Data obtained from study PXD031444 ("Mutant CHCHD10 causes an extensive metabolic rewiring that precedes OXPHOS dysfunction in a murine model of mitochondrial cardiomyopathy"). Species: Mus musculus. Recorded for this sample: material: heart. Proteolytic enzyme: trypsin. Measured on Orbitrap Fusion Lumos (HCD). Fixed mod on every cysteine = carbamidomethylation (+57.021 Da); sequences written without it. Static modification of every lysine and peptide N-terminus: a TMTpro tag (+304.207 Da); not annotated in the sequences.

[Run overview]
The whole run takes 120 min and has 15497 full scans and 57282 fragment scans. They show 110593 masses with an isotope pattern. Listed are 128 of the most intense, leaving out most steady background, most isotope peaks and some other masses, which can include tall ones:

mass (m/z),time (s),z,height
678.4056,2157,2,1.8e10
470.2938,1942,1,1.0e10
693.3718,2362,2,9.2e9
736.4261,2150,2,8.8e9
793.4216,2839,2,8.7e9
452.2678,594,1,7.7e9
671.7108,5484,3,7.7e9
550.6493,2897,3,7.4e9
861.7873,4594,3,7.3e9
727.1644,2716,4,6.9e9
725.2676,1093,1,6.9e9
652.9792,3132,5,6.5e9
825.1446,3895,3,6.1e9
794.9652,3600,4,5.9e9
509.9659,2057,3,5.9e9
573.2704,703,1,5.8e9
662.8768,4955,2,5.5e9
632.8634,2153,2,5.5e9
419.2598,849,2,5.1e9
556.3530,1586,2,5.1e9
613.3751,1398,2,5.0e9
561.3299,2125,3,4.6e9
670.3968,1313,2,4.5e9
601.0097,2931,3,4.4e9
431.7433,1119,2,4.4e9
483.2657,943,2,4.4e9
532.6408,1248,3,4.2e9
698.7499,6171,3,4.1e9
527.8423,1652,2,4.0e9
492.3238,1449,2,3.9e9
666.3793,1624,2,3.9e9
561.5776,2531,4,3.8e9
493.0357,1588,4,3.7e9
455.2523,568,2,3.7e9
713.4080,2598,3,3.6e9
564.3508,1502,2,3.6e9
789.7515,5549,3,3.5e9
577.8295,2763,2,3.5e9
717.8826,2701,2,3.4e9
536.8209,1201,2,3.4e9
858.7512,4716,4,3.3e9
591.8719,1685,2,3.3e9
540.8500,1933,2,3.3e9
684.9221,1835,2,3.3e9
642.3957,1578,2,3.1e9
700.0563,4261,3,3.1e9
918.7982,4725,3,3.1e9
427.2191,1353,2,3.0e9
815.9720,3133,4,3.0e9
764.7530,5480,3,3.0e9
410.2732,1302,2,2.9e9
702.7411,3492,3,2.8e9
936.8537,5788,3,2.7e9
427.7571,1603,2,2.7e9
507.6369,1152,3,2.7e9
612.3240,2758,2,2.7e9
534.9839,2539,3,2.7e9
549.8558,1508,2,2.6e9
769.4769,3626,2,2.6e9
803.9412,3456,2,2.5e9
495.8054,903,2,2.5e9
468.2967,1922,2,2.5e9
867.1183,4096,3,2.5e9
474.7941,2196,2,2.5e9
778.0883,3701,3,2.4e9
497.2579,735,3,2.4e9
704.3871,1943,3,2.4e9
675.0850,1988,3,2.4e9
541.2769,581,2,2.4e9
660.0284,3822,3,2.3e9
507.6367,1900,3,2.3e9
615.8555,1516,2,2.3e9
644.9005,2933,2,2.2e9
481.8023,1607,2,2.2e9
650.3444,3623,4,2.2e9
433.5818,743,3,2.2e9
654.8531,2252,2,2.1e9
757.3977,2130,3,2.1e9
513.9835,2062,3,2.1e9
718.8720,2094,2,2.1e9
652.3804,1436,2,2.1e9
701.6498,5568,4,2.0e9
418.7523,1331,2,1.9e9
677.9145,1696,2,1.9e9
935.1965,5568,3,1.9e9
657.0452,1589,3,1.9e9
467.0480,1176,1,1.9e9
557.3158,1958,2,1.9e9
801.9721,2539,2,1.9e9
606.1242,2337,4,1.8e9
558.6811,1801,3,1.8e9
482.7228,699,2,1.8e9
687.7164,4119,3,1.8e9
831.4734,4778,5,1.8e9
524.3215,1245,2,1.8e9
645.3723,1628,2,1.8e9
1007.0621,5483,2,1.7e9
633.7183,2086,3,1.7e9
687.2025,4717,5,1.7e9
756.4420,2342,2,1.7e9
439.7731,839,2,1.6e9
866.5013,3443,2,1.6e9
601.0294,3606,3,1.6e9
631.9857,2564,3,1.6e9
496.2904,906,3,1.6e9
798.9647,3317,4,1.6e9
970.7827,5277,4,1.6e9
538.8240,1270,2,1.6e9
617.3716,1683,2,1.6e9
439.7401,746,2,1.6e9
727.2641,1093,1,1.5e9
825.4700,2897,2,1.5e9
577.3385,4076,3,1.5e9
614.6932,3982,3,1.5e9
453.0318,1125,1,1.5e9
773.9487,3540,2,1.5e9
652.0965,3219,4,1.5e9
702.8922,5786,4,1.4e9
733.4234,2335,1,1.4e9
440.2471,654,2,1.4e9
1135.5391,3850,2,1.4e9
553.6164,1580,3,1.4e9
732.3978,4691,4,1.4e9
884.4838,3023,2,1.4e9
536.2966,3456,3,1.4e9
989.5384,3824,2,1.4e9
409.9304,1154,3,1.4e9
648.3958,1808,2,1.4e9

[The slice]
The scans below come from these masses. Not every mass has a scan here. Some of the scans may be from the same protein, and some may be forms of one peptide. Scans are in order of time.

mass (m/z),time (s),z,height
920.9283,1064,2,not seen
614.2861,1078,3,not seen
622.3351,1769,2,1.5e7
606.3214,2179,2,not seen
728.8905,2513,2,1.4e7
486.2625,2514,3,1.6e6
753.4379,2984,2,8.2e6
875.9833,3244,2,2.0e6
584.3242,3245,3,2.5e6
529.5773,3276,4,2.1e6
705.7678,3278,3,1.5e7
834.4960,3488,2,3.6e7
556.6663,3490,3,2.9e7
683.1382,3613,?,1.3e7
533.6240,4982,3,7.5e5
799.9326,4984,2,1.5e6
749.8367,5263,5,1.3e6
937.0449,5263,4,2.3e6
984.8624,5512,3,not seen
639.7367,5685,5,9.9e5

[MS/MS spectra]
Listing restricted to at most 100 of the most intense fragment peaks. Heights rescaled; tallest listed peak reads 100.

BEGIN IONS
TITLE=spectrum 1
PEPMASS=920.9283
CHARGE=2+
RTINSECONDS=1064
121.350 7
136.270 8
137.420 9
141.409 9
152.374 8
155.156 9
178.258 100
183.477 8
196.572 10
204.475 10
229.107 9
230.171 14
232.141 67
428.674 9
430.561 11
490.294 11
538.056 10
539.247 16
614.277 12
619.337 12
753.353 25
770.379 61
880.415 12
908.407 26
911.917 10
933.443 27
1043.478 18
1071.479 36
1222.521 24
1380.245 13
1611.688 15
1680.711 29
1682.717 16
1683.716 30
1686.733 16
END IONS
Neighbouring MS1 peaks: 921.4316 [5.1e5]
Possible peptides:
1. GQECEYPPTQDGR	good
From: Methionine aminopeptidase 2 (Metap2, O08663)
Fragment assignments:
mz,ion
232.14,y2
490.29,b2
539.25,internal PPTQD
619.34,b3
753.35,y7-NH3
770.38,y7
880.42,a5
908.41,b5
911.92,prec-H2O^2
933.44,y8
1043.48,a6
1071.48,b6
1222.52,y10

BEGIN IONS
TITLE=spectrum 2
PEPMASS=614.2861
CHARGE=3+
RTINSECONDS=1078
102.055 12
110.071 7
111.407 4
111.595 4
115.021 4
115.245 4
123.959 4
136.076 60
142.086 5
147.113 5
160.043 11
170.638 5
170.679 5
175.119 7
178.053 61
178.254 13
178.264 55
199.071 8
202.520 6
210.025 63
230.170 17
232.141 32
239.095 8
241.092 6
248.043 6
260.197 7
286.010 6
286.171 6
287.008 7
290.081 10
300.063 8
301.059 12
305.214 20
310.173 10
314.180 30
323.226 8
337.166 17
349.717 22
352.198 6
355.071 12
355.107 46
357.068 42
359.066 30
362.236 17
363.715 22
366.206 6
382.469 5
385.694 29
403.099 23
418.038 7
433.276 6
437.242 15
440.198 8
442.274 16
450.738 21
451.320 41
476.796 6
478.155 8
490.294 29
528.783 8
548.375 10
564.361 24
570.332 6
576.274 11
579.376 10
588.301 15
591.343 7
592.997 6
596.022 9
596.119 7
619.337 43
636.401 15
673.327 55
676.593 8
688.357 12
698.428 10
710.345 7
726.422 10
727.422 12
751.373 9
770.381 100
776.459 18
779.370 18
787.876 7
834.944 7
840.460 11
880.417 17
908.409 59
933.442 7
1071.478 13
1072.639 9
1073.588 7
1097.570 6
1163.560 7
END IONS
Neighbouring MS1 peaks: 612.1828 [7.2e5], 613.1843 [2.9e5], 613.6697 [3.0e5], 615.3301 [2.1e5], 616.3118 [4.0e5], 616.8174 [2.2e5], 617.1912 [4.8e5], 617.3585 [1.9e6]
The same neutral mass as scan 1, in a different charge state and at about the same time. Shared peaks include scan 1's b2, b3, b5, b6, y2, y7 and y8.
Possible peptides:
1. GQECEYPPTQDGR	firm
From: Methionine aminopeptidase 2 (Metap2, O08663)
Fragment assignments:
mz,ion
102.06,immonium E
136.08,immonium Y
175.12,y1
232.14,y2
305.21,tag ion
337.17,y6^2
362.24,b1
385.69,y7^2
490.29,b2
576.27,y5
591.34,a3
619.34,b3
673.33,y6
751.37,a4
770.38,y7
779.37,b4
880.42,a5
908.41,b5
933.44,y8
1071.48,b6

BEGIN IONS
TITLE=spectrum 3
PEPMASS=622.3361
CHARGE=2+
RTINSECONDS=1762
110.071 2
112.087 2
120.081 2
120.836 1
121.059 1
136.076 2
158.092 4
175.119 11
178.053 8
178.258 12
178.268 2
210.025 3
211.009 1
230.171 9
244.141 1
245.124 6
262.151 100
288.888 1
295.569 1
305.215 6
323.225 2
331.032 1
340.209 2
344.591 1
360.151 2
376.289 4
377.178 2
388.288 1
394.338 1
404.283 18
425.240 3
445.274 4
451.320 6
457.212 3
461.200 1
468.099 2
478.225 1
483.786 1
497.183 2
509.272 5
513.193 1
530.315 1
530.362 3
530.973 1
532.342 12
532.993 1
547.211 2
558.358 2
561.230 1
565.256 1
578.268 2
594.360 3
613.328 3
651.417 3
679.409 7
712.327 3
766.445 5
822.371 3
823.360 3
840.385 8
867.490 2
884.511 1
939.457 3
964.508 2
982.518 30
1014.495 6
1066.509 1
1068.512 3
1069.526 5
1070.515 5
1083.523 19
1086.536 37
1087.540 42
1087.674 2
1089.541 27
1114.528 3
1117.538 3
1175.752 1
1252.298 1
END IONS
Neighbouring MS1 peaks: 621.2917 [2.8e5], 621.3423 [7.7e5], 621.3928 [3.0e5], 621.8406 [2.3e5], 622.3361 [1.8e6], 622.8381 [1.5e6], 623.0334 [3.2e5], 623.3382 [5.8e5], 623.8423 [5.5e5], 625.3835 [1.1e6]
Possible peptides:
1. VQFSTDSR	firm
From: Protein unc-45 homolog B (Unc45b, Q8CGY6)
Fragment assignments:
mz,ion
112.09,immonium R-NH3
120.08,immonium F
158.09,y1-NH3
175.12,y1
244.14,y2-H2O
245.12,y2-NH3
262.15,y2
305.22,tag ion
360.15,y3-NH3
376.29,a1
377.18,y3
404.28,b1
461.20,y4-NH3
478.23,y4
532.34,b2
565.26,y5
613.33,prec-H2O^2
651.42,a3
679.41,b3
712.33,y6
766.45,b4
822.37,y7-H2O
823.36,y7-NH3
840.39,y7
867.49,b5
964.51,b6-H2O
982.52,b6

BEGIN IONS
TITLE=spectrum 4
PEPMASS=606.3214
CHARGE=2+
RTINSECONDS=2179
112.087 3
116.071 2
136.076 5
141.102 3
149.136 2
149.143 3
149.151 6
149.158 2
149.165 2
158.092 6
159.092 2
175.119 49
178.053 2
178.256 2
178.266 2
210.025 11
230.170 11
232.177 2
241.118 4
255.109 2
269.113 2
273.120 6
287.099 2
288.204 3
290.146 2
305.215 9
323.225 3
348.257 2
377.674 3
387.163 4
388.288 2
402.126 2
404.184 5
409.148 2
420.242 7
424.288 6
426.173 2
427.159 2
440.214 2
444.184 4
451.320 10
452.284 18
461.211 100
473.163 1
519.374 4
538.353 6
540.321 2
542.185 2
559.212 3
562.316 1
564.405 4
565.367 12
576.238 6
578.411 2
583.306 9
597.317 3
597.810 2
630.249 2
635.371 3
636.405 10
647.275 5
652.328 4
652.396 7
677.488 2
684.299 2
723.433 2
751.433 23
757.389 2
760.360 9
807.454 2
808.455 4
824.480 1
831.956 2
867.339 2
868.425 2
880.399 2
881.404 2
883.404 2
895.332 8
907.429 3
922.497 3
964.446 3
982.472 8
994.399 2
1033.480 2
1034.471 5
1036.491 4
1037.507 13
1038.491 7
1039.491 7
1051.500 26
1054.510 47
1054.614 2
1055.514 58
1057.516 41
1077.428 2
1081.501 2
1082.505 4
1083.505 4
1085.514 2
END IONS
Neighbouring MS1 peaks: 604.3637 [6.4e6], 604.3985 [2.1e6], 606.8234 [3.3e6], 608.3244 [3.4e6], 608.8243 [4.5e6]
Possible peptides:
1. FLADGNDR	firm
From: Protein unc-45 homolog B (Unc45b, Q8CGY6)
Fragment assignments:
mz,ion
112.09,immonium R-NH3
158.09,y1-NH3
175.12,y1
273.12,y2-NH3
287.10,internal DGN
290.15,y2
305.22,tag ion
387.16,y3-NH3
402.13,internal DGND
424.29,a1
444.18,y4-NH3
452.28,b1
461.21,y4
559.21,y5-NH3
565.37,b2
576.24,y5
597.32,prec-H2O^2
597.81,prec-NH3^2
630.25,y6-NH3
636.41,b3
647.28,y6
723.43,a4
751.43,b4
760.36,y7
808.46,b5
922.50,b6

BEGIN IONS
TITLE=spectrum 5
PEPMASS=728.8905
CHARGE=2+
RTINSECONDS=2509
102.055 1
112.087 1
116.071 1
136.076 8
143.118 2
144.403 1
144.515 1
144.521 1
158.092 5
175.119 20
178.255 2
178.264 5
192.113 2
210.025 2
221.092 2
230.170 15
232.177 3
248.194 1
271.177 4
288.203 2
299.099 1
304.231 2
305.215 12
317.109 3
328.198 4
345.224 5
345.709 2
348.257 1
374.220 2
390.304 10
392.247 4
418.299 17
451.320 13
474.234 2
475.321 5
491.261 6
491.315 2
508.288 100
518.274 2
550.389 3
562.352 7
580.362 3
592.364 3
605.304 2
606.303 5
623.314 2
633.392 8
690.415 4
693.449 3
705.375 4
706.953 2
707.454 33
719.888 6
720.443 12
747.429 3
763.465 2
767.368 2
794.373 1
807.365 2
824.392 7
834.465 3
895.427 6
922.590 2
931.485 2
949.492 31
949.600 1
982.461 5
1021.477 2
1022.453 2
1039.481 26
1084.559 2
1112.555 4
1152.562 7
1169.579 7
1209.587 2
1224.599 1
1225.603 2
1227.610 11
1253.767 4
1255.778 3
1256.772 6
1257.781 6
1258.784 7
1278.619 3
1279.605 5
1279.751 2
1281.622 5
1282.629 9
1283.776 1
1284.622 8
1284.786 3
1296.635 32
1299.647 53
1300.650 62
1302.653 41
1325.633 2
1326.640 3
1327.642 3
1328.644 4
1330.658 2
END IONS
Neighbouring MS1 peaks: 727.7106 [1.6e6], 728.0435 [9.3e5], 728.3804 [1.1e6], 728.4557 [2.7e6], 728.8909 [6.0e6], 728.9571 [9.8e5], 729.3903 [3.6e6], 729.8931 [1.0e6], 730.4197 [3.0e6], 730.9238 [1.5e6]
Possible peptides:
1. LGSAGGSDYGLR	firm
From: Protein unc-45 homolog B (Unc45b, Q8CGY6)
Fragment assignments:
mz,ion
112.09,immonium R-NH3
136.08,immonium Y
158.09,y1-NH3
175.12,y1
221.09,internal YG
271.18,y2-NH3
288.20,y2
305.22,tag ion
317.11,internal GGSD
328.20,y3-NH3
345.22,y3
390.30,a1
418.30,b1
475.32,b2
491.26,y4-NH3
508.29,y4
562.35,b3
605.30,y5-H2O
623.31,y5
633.39,b4
690.42,b5
719.89,prec-H2O^2
747.43,b6
767.37,y7
807.37,y8-NH3
824.39,y8
834.47,b7
895.43,y9
931.49,b8-H2O
949.49,b8
982.46,y10
1021.48,y11-H2O
1022.45,y11-NH3
1039.48,y11
1084.56,a9
1112.56,b9
1169.58,b10

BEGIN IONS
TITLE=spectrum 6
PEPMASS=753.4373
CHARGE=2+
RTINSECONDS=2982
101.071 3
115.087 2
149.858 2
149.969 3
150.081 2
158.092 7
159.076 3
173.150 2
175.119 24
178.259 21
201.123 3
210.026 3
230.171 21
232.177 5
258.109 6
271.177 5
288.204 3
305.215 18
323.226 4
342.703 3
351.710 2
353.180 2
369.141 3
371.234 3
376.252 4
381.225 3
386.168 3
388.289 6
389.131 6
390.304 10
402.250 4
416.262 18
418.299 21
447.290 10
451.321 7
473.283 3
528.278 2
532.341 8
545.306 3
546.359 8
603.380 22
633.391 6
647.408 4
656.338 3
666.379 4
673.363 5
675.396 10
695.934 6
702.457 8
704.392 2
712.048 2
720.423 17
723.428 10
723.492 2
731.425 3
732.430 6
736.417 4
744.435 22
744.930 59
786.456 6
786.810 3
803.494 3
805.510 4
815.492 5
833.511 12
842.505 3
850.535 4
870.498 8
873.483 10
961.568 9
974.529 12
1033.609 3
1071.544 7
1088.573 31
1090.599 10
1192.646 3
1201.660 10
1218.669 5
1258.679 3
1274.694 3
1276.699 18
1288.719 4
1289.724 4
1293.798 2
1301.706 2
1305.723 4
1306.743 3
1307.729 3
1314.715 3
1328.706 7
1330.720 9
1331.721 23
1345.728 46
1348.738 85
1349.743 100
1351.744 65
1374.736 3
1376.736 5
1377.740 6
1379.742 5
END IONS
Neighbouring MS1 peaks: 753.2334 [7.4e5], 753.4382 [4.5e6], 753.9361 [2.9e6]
Possible peptides:
1. LNTSIQEQLR	firm
From: Protein unc-45 homolog B (Unc45b, Q8CGY6)
Fragment assignments:
mz,ion
101.07,immonium Q
158.09,y1-NH3
175.12,y1
271.18,y2-NH3
288.20,y2
305.22,tag ion
386.17,internal QEQ
390.30,a1
416.26,y3
418.30,b1
528.28,y4-NH3
532.34,b2
545.31,y4
633.39,b3
656.34,y5-NH3
673.36,y5
720.42,b4
744.44,prec-H2O^2
744.93,prec-NH3^2
786.46,y6
805.51,a5
815.49,b5-H2O
833.51,b5
873.48,y7
961.57,b6
974.53,y8
1071.54,y9-NH3
1088.57,y9
1090.60,b7
1218.67,b8
1314.72,b9-NH3

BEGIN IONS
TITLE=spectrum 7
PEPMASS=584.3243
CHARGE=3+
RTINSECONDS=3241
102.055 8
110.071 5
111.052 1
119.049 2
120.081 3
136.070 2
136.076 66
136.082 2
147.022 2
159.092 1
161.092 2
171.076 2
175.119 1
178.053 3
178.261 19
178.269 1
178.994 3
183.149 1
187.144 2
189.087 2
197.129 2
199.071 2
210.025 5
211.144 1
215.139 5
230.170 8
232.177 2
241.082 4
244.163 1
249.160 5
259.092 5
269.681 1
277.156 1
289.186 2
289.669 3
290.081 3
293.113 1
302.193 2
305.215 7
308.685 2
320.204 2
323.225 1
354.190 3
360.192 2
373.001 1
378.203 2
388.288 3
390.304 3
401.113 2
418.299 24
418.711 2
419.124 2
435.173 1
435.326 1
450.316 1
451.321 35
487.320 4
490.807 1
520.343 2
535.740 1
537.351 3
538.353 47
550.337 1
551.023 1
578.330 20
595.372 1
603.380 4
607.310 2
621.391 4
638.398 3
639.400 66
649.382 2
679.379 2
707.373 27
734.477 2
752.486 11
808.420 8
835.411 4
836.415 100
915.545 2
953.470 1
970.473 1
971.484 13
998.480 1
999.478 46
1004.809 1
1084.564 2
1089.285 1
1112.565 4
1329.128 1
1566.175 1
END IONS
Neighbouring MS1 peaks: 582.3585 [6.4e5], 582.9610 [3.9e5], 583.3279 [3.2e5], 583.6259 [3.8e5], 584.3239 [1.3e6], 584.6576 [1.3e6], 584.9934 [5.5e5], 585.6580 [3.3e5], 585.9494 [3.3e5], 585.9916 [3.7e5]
Possible peptides:
1. ICEEYITSK	firm
From: Protein unc-45 homolog B (Unc45b, Q8CGY6)
Fragment assignments:
mz,ion
102.06,immonium E
136.08,immonium Y
161.09,internal TS-CO
171.08,internal TS-H2O
187.14,internal IT-CO
189.09,internal TS
197.13,internal IT-H2O
215.14,internal IT
241.08,internal EE-H2O
249.16,internal YI-CO
259.09,internal EE
269.68,y2^2
277.16,internal YI
290.08,internal CE
293.11,internal EY
305.22,tag ion
320.20,y3^2
360.19,internal YIT-H2O
378.20,internal YIT
390.30,a1
401.11,internal CEE-H2O
418.30,b1
419.12,internal CEE
451.32,y1
520.34,y2-H2O
538.35,y2
550.34,a2
578.33,b2
621.39,y3-H2O
639.40,y3
679.38,a3
707.37,b3
734.48,y4-H2O
752.49,y4
808.42,a4
836.42,b4
915.55,y5
971.48,a5
999.48,b5
1084.56,a6
1112.57,b6

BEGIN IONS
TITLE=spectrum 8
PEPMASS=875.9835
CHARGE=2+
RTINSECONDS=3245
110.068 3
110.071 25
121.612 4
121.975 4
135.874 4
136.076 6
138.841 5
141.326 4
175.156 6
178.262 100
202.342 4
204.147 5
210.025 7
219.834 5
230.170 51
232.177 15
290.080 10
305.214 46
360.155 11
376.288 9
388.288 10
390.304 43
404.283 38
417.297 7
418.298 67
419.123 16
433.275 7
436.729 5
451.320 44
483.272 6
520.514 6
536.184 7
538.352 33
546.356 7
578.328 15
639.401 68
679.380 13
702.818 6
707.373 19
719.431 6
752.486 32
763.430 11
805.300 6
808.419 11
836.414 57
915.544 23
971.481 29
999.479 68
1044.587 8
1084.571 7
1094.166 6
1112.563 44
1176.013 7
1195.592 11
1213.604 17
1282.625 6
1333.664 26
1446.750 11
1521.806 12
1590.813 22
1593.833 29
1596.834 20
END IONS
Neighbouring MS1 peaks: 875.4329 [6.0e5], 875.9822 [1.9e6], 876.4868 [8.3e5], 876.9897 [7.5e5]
Same neutral mass as scan 7, at another charge and at about the same time. Shared peaks include scan 7's b4, b5, b6, y1, y2, y3, y4 and y5.
Possible peptides:
1. ICEEYITSK	firm
From: Protein unc-45 homolog B (Unc45b, Q8CGY6)
Fragment assignments:
mz,ion
136.08,immonium Y
290.08,internal CE
305.21,tag ion
390.30,a1
418.30,b1
419.12,internal CEE
451.32,y1
538.35,y2
578.33,b2
639.40,y3
679.38,a3
707.37,b3
752.49,y4
808.42,a4
836.41,b4
915.54,y5
971.48,a5
999.48,b5
1044.59,y6
1084.57,a6
1112.56,b6
1195.59,b7-H2O
1213.60,b7
1282.63,b8-H2O
1333.66,y8

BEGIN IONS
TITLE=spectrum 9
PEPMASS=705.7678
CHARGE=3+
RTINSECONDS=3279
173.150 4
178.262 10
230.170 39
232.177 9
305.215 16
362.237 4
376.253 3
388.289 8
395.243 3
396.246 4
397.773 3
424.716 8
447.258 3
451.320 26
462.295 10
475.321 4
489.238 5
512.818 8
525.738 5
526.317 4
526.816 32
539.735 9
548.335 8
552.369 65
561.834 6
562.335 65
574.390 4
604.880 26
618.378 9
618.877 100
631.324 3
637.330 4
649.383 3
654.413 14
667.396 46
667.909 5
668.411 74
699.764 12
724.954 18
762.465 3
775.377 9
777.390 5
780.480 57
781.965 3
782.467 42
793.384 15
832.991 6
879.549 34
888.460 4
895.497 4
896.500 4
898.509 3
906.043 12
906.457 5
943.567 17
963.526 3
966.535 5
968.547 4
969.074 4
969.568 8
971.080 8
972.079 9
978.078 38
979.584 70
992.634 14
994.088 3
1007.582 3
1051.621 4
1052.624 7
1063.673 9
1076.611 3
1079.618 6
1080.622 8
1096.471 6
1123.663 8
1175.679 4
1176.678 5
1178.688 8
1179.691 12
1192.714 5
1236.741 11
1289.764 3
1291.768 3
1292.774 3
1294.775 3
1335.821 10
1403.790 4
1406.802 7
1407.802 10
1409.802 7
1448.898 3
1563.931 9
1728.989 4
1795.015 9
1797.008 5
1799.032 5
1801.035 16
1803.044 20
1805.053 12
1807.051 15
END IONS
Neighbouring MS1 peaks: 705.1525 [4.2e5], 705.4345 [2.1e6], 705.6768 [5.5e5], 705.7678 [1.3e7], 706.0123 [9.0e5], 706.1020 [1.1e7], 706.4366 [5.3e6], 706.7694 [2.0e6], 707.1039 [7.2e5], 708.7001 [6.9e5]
Possible peptides:
1. GKEEALVLDTK	firm
From: Protein unc-45 homolog B (Unc45b, Q8CGY6)
Fragment assignments:
mz,ion
305.22,tag ion
362.24,b1
397.77,b2^2
451.32,y1
462.30,b3^2
526.82,b4^2
552.37,y2
562.34,b5^2
618.88,b6^2
649.38,y3-H2O
667.40,y3
668.41,b7^2
699.76,prec-H2O^3
724.95,b8^2
762.47,y4-H2O
780.48,y4
782.47,b9^2
832.99,b10^2
879.55,y5
992.63,y6
1052.62,b4
1063.67,y7
1123.66,b5
1175.68,y8-NH3
1176.68,y8-NH3 M+1
1192.71,y8
1236.74,b6
1335.82,b7
1448.90,b8
1563.93,b9

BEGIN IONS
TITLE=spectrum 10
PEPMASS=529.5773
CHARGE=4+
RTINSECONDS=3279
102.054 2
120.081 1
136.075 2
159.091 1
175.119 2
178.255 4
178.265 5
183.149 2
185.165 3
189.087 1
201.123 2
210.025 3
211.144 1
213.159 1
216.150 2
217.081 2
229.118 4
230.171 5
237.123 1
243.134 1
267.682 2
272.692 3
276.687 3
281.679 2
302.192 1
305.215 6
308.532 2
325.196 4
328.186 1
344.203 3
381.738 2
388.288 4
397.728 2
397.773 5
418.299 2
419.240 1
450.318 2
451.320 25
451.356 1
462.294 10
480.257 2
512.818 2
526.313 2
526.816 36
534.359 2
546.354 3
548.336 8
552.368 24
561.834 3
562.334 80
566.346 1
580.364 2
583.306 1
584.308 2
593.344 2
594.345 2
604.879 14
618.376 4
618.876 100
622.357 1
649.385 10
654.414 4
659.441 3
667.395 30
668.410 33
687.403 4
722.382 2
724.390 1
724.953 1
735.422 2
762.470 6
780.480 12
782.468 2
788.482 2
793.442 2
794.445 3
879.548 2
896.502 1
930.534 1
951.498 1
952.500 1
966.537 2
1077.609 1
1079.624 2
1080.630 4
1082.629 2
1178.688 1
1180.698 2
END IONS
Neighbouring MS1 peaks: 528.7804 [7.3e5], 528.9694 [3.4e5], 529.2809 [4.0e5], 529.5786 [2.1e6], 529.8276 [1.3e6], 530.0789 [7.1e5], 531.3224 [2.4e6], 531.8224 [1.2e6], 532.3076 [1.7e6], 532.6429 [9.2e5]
The same neutral mass as scan 9, at another charge and at about the same time. The peaks in common include that scan's b7^2, b8^2, b9^2, y1, y2, y3, y4 and y5.
Possible peptides:
1. GKEEALVLDTK	firm
From: Protein unc-45 homolog B (Unc45b, Q8CGY6)
Fragment assignments:
mz,ion
102.05,immonium E
185.17,internal LV-CO
189.09,internal DT-CO
201.12,internal LD-CO
213.16,internal LV
217.08,internal DT
229.12,internal LD
267.68,y2-H2O^2
276.69,y2^2
305.22,tag ion
325.20,y3-H2O^2
328.19,internal VLD
381.74,y4-H2O^2
397.77,b2^2
451.32,y1
462.29,b3^2
526.82,b4^2
534.36,y2-H2O
552.37,y2
562.33,b5^2
618.88,b6^2
649.39,y3-H2O
667.40,y3
668.41,b7^2
724.95,b8^2
762.47,y4-H2O
780.48,y4
782.47,b9^2
879.55,y5

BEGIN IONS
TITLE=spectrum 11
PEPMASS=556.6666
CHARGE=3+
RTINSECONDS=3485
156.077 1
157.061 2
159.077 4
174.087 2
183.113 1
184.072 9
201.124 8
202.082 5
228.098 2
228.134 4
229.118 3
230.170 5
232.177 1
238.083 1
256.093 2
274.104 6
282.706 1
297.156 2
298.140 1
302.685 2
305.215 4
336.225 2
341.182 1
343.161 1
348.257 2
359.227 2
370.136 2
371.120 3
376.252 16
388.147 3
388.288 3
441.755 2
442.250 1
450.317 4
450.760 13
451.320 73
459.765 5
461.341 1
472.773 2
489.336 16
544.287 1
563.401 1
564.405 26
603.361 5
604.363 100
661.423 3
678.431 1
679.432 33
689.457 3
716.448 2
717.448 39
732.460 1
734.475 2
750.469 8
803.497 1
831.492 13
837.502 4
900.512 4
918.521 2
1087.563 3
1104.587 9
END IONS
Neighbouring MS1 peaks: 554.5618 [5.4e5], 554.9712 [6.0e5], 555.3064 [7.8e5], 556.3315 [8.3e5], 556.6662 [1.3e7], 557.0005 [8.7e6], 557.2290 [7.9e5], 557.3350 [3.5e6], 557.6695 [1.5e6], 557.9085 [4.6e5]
Possible peptides:
1. AIDINSADIK	firm
From: Protein unc-45 homolog B (Unc45b, Q8CGY6)
Fragment assignments:
mz,ion
159.08,internal SA
174.09,internal NS-CO
184.07,internal NS-H2O
201.12,internal ID-CO
202.08,internal NS
228.13,internal IN
229.12,internal ID
256.09,internal SAD-H2O
274.10,internal SAD
282.71,y2^2
305.22,tag ion
343.16,internal DIN
348.26,a1
376.25,b1
388.15,internal NSAD
451.32,y1
461.34,a2
489.34,b2
564.41,y2
604.36,b3
661.42,y3-H2O
679.43,y3
689.46,a4
717.45,b4
732.46,y4-H2O
750.47,y4
803.50,a5
831.49,b5
837.50,y5
900.51,b6-H2O
918.52,b6
1087.56,b8-NH3
1104.59,b8

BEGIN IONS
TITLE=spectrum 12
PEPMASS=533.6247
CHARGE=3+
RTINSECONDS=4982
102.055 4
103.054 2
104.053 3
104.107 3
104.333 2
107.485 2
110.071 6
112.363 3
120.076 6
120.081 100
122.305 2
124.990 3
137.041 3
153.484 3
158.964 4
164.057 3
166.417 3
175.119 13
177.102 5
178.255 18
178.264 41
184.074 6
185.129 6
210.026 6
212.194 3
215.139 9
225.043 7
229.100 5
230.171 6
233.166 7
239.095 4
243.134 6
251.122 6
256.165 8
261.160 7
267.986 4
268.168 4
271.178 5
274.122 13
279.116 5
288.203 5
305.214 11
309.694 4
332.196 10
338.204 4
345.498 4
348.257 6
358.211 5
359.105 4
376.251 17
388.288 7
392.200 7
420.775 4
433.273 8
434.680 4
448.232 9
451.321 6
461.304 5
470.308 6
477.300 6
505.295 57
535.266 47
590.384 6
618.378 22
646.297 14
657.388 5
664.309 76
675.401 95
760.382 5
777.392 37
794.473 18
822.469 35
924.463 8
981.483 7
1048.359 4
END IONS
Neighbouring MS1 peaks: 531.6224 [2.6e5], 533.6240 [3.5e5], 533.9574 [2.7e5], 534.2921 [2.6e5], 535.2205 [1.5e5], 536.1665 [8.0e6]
Possible peptides:
1. AELGFLESCLR	firm
From: Geranylgeranyl transferase type-2 subunit alpha (Rabggta, Q9JHK4)
Fragment assignments:
mz,ion
102.06,immonium E
120.08,immonium F
175.12,y1
215.14,internal EL-CO
233.17,internal FL-CO
243.13,internal EL
261.16,internal FL
271.18,y2-NH3
274.12,internal CL
288.20,y2
305.21,tag ion
348.26,a1
376.25,b1
448.23,y3
477.30,a2
505.30,b2
535.27,y4
590.38,a3
618.38,b3
646.30,y5-H2O
657.39,b4-H2O
664.31,y5
675.40,b4
777.39,y6
794.47,a5
822.47,b5
924.46,y7
981.48,y8

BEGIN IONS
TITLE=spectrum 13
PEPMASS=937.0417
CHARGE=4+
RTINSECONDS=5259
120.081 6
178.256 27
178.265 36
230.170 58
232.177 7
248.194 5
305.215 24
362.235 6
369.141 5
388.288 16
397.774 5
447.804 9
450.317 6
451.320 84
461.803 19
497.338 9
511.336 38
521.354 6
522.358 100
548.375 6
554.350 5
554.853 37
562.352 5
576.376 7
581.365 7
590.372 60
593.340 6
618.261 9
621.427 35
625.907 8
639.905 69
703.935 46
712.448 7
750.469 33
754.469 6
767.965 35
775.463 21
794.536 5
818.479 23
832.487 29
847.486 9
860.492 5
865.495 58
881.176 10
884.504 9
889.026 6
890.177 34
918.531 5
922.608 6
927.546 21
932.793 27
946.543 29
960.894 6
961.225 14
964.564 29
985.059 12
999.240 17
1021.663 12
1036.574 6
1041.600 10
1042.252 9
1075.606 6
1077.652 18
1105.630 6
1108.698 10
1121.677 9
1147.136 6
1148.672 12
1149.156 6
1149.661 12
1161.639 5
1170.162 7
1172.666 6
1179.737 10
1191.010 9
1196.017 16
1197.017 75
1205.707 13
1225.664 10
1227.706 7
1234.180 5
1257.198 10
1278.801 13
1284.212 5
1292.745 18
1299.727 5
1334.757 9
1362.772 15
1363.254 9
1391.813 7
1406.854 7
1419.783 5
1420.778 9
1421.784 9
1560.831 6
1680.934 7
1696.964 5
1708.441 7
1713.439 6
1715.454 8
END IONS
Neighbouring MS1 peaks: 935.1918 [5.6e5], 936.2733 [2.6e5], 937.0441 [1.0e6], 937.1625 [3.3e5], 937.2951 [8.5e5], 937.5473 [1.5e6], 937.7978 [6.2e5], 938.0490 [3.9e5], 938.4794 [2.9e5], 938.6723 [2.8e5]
Possible peptides:
1. GKGAVSAVQQELDKESGALVDEVAK	firm
From: Methionine aminopeptidase 2 (Metap2, O08663)
Fragment assignments:
mz,ion
305.22,tag ion
362.24,b1
397.77,b2^2
451.32,y1
461.80,b4^2
511.34,b5^2
522.36,y2
554.85,b6^2
562.35,internal KE
581.37,b7-H2O^2
590.37,b7^2
621.43,y3
639.91,b8^2
703.94,b9^2
750.47,y4
767.97,b10^2
775.46,b14^3
794.54,b2
818.48,b15^3
832.49,b11^2
847.49,b16^3
865.50,y5
889.03,b12^2
890.18,b18^3
918.53,y12-H2O^2
927.55,y12^2
932.79,prec-NH3^4
946.54,b13^2
960.89,b20^3
961.23,b20^3 M+1
964.56,y6
985.06,y13^2
999.24,b21^3
1021.66,b5
1041.60,y14^2
1042.25,b22^3
1077.65,y7
1108.70,b6
1161.64,y16-NH3^2
1170.16,y16^2
1179.74,b7
1205.71,y9
1225.66,y17-NH3^2
1234.18,y17^2
1278.80,b8
1292.75,y10
1334.76,b18^2
1406.85,b9
1421.78,y11

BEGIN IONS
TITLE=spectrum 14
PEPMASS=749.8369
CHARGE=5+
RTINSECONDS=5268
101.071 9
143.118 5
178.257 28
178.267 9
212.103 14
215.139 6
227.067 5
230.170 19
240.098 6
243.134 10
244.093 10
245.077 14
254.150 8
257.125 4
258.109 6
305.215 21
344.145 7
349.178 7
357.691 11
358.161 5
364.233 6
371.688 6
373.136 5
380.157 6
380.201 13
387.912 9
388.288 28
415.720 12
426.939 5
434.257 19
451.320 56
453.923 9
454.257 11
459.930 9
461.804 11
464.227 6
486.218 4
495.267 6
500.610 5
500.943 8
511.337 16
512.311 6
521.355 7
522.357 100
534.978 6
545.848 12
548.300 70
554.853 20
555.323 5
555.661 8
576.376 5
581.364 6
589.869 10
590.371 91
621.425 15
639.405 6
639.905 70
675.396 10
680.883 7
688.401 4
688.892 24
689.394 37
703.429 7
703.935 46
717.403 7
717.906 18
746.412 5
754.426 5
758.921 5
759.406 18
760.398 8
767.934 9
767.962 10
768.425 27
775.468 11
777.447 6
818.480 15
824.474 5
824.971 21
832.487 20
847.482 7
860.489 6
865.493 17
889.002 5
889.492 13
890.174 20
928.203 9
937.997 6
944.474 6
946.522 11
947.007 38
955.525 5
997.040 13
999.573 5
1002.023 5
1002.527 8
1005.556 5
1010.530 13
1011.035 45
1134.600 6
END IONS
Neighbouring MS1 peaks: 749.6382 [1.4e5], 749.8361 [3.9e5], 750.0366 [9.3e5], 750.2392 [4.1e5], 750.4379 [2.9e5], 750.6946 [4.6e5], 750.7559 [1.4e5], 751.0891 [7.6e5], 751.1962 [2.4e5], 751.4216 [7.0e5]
Same neutral mass as scan 13, at another charge and at about the same time. Shared peaks include that scan's b14^3, b15^3, b16^3, b18^3, y1, y2, y3 and y5.
Possible peptides:
1. GKGAVSAVQQELDKESGALVDEVAK	firm
From: Methionine aminopeptidase 2 (Metap2, O08663)
Fragment assignments:
mz,ion
101.07,immonium Q
305.22,tag ion
344.15,internal VDE
358.16,internal ELD
451.32,y1
461.80,b4^2
486.22,internal QELD
511.34,b5^2
522.36,y2
545.85,b6-H2O^2
554.85,b6^2
581.36,b7-H2O^2
590.37,b7^2
621.43,y3
639.91,b8^2
703.94,b9^2
767.96,b10^2
775.47,b14^3
818.48,b15^3
832.49,b11^2
847.48,b16^3
865.49,y5
890.17,b18^3

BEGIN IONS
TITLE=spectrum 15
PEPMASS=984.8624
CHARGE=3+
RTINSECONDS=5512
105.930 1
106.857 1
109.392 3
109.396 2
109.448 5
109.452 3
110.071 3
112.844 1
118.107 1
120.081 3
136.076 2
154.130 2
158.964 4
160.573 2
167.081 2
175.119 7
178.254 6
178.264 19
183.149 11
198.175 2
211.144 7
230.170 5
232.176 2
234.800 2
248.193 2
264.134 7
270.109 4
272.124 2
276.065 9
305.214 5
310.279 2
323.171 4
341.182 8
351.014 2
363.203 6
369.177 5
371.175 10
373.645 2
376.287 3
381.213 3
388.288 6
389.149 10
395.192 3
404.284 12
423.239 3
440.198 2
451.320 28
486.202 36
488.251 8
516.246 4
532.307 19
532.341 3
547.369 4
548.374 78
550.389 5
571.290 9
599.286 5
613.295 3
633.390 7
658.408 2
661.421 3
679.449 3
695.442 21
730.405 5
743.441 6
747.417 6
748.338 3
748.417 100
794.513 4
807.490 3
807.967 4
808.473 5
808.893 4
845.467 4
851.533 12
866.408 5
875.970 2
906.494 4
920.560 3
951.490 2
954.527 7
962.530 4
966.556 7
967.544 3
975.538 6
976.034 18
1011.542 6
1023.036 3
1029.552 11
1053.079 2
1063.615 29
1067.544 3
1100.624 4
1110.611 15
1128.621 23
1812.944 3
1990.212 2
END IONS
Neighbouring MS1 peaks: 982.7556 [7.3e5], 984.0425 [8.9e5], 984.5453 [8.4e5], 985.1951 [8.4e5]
Possible peptides:
1. VQTDPPSVPICDLYPN[+0.9840]GVFPK	firm
From: Methionine aminopeptidase 2 (Metap2, O08663)
Fragment assignments:
mz,ion
120.08,immonium F
136.08,immonium Y
183.15,internal PI-CO
211.14,internal PI
270.11,internal PN[+0.9840]G
272.12,internal N[+0.9840]GV
276.07,internal CD
305.21,tag ion
369.18,internal PN[+0.9840]GV
371.18,internal PIC
376.29,a1
381.21,internal PPSV
389.15,internal ICD
404.28,b1
451.32,y1
486.20,internal PICD
516.25,internal PN[+0.9840]GVF
532.31,y7^2
532.34,b2
548.37,y2
599.29,internal PICDL
613.30,internal PN[+0.9840]GVFP
633.39,b3
695.44,y3
730.41,b4-H2O
748.42,b4
794.51,y4
845.47,b5
851.53,y5
966.56,y6
1011.54,b7-H2O
1029.55,b7
1063.62,y7
1100.62,a8
1110.61,b8-H2O
1128.62,b8

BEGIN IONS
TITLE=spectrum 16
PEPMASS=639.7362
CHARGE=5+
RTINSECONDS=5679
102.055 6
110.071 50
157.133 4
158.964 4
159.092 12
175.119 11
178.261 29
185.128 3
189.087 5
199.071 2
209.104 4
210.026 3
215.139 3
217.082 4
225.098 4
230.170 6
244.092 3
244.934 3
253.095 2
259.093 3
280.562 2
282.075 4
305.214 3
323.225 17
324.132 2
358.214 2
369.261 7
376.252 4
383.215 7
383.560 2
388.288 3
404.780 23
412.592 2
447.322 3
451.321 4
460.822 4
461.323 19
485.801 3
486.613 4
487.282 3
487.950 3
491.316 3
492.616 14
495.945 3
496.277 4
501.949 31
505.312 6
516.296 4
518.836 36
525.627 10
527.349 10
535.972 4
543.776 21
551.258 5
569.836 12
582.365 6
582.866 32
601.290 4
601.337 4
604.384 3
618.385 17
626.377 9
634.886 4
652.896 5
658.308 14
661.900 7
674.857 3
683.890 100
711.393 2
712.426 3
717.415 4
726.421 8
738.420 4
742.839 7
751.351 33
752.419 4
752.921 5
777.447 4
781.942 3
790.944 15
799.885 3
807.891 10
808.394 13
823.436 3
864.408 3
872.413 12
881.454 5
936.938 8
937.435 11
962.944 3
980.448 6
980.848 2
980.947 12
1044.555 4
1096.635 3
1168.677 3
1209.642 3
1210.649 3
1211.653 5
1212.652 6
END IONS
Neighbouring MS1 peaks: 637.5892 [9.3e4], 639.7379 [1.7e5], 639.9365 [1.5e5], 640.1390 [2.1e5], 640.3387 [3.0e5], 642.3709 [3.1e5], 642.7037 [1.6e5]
Possible peptides:
1. KALDQASEEIWNDFREAAEAHR	firm
From: Methionine aminopeptidase 2 (Metap2, O08663)
Fragment assignments:
mz,ion
102.06,immonium E
110.07,immonium H
157.13,internal AL-CO
159.09,immonium W
175.12,y1
185.13,internal AL
189.09,internal SE-CO
199.07,internal SE-H2O
209.10,internal AH
217.08,internal SE
244.09,internal DQ
259.09,internal EE
305.21,tag ion
369.26,b1^2
383.22,y3
404.78,b2^2
461.32,b3^2
518.84,b4^2
543.78,y9^2
582.87,b5^2
601.29,y10^2
618.39,b6^2
652.90,b7-H2O^2
658.31,y11^2
661.90,b7^2
717.42,b8-H2O^2
726.42,b8^2
742.84,y12-NH3^2
751.35,y12^2
781.94,b9-H2O^2
790.94,b9^2
807.89,y13^2
808.39,y13^2 M+1
872.41,y14^2
936.94,y15^2
937.44,y15^2 M+1
980.45,y16^2
980.95,y16^2 M+1

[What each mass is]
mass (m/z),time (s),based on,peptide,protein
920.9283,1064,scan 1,GQECEYPPTQDGR,Metap2
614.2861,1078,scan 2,GQECEYPPTQDGR,Metap2
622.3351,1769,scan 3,VQFSTDSR,Unc45b
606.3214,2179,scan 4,FLADGNDR,Unc45b
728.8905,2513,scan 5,LGSAGGSDYGLR,Unc45b
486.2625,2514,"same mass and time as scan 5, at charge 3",LGSAGGSDYGLR,Unc45b
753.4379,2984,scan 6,LNTSIQEQLR,Unc45b
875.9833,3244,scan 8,ICEEYITSK,Unc45b
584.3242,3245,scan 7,ICEEYITSK,Unc45b
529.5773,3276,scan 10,GKEEALVLDTK,Unc45b
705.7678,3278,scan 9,GKEEALVLDTK,Unc45b
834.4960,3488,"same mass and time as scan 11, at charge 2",AIDINSADIK,Unc45b
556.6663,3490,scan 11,AIDINSADIK,Unc45b
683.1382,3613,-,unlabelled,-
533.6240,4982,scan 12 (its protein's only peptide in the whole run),AELGFLESCLR,Rabggta (rests on one peptide)
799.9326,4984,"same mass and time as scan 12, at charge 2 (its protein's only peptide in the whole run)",AELGFLESCLR,Rabggta (rests on one peptide)
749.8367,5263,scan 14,GKGAVSAVQQELDKESGALVDEVAK,Metap2
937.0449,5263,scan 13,GKGAVSAVQQELDKESGALVDEVAK,Metap2
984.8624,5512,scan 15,VQTDPPSVPICDLYPN[+0.9840]GVFPK,Metap2
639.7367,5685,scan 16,KALDQASEEIWNDFREAAEAHR,Metap2

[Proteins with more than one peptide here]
- Scans 1, 2, 13, 14, 15 and 16: 4 peptides of Methionine aminopeptidase 2 (Metap2, O08663). These scans cover residues 45-69, 111-144 and 156-177 of its 478 residues.
- Scans 3, 4, 5, 6, 7, 8, 9, 10 and 11: 7 peptides of Protein unc-45 homolog B (Unc45b, Q8CGY6). These scans cover residues 69-78, 120-137, 262-272, 378-386, 489-500 and 798-805 of its 931 residues.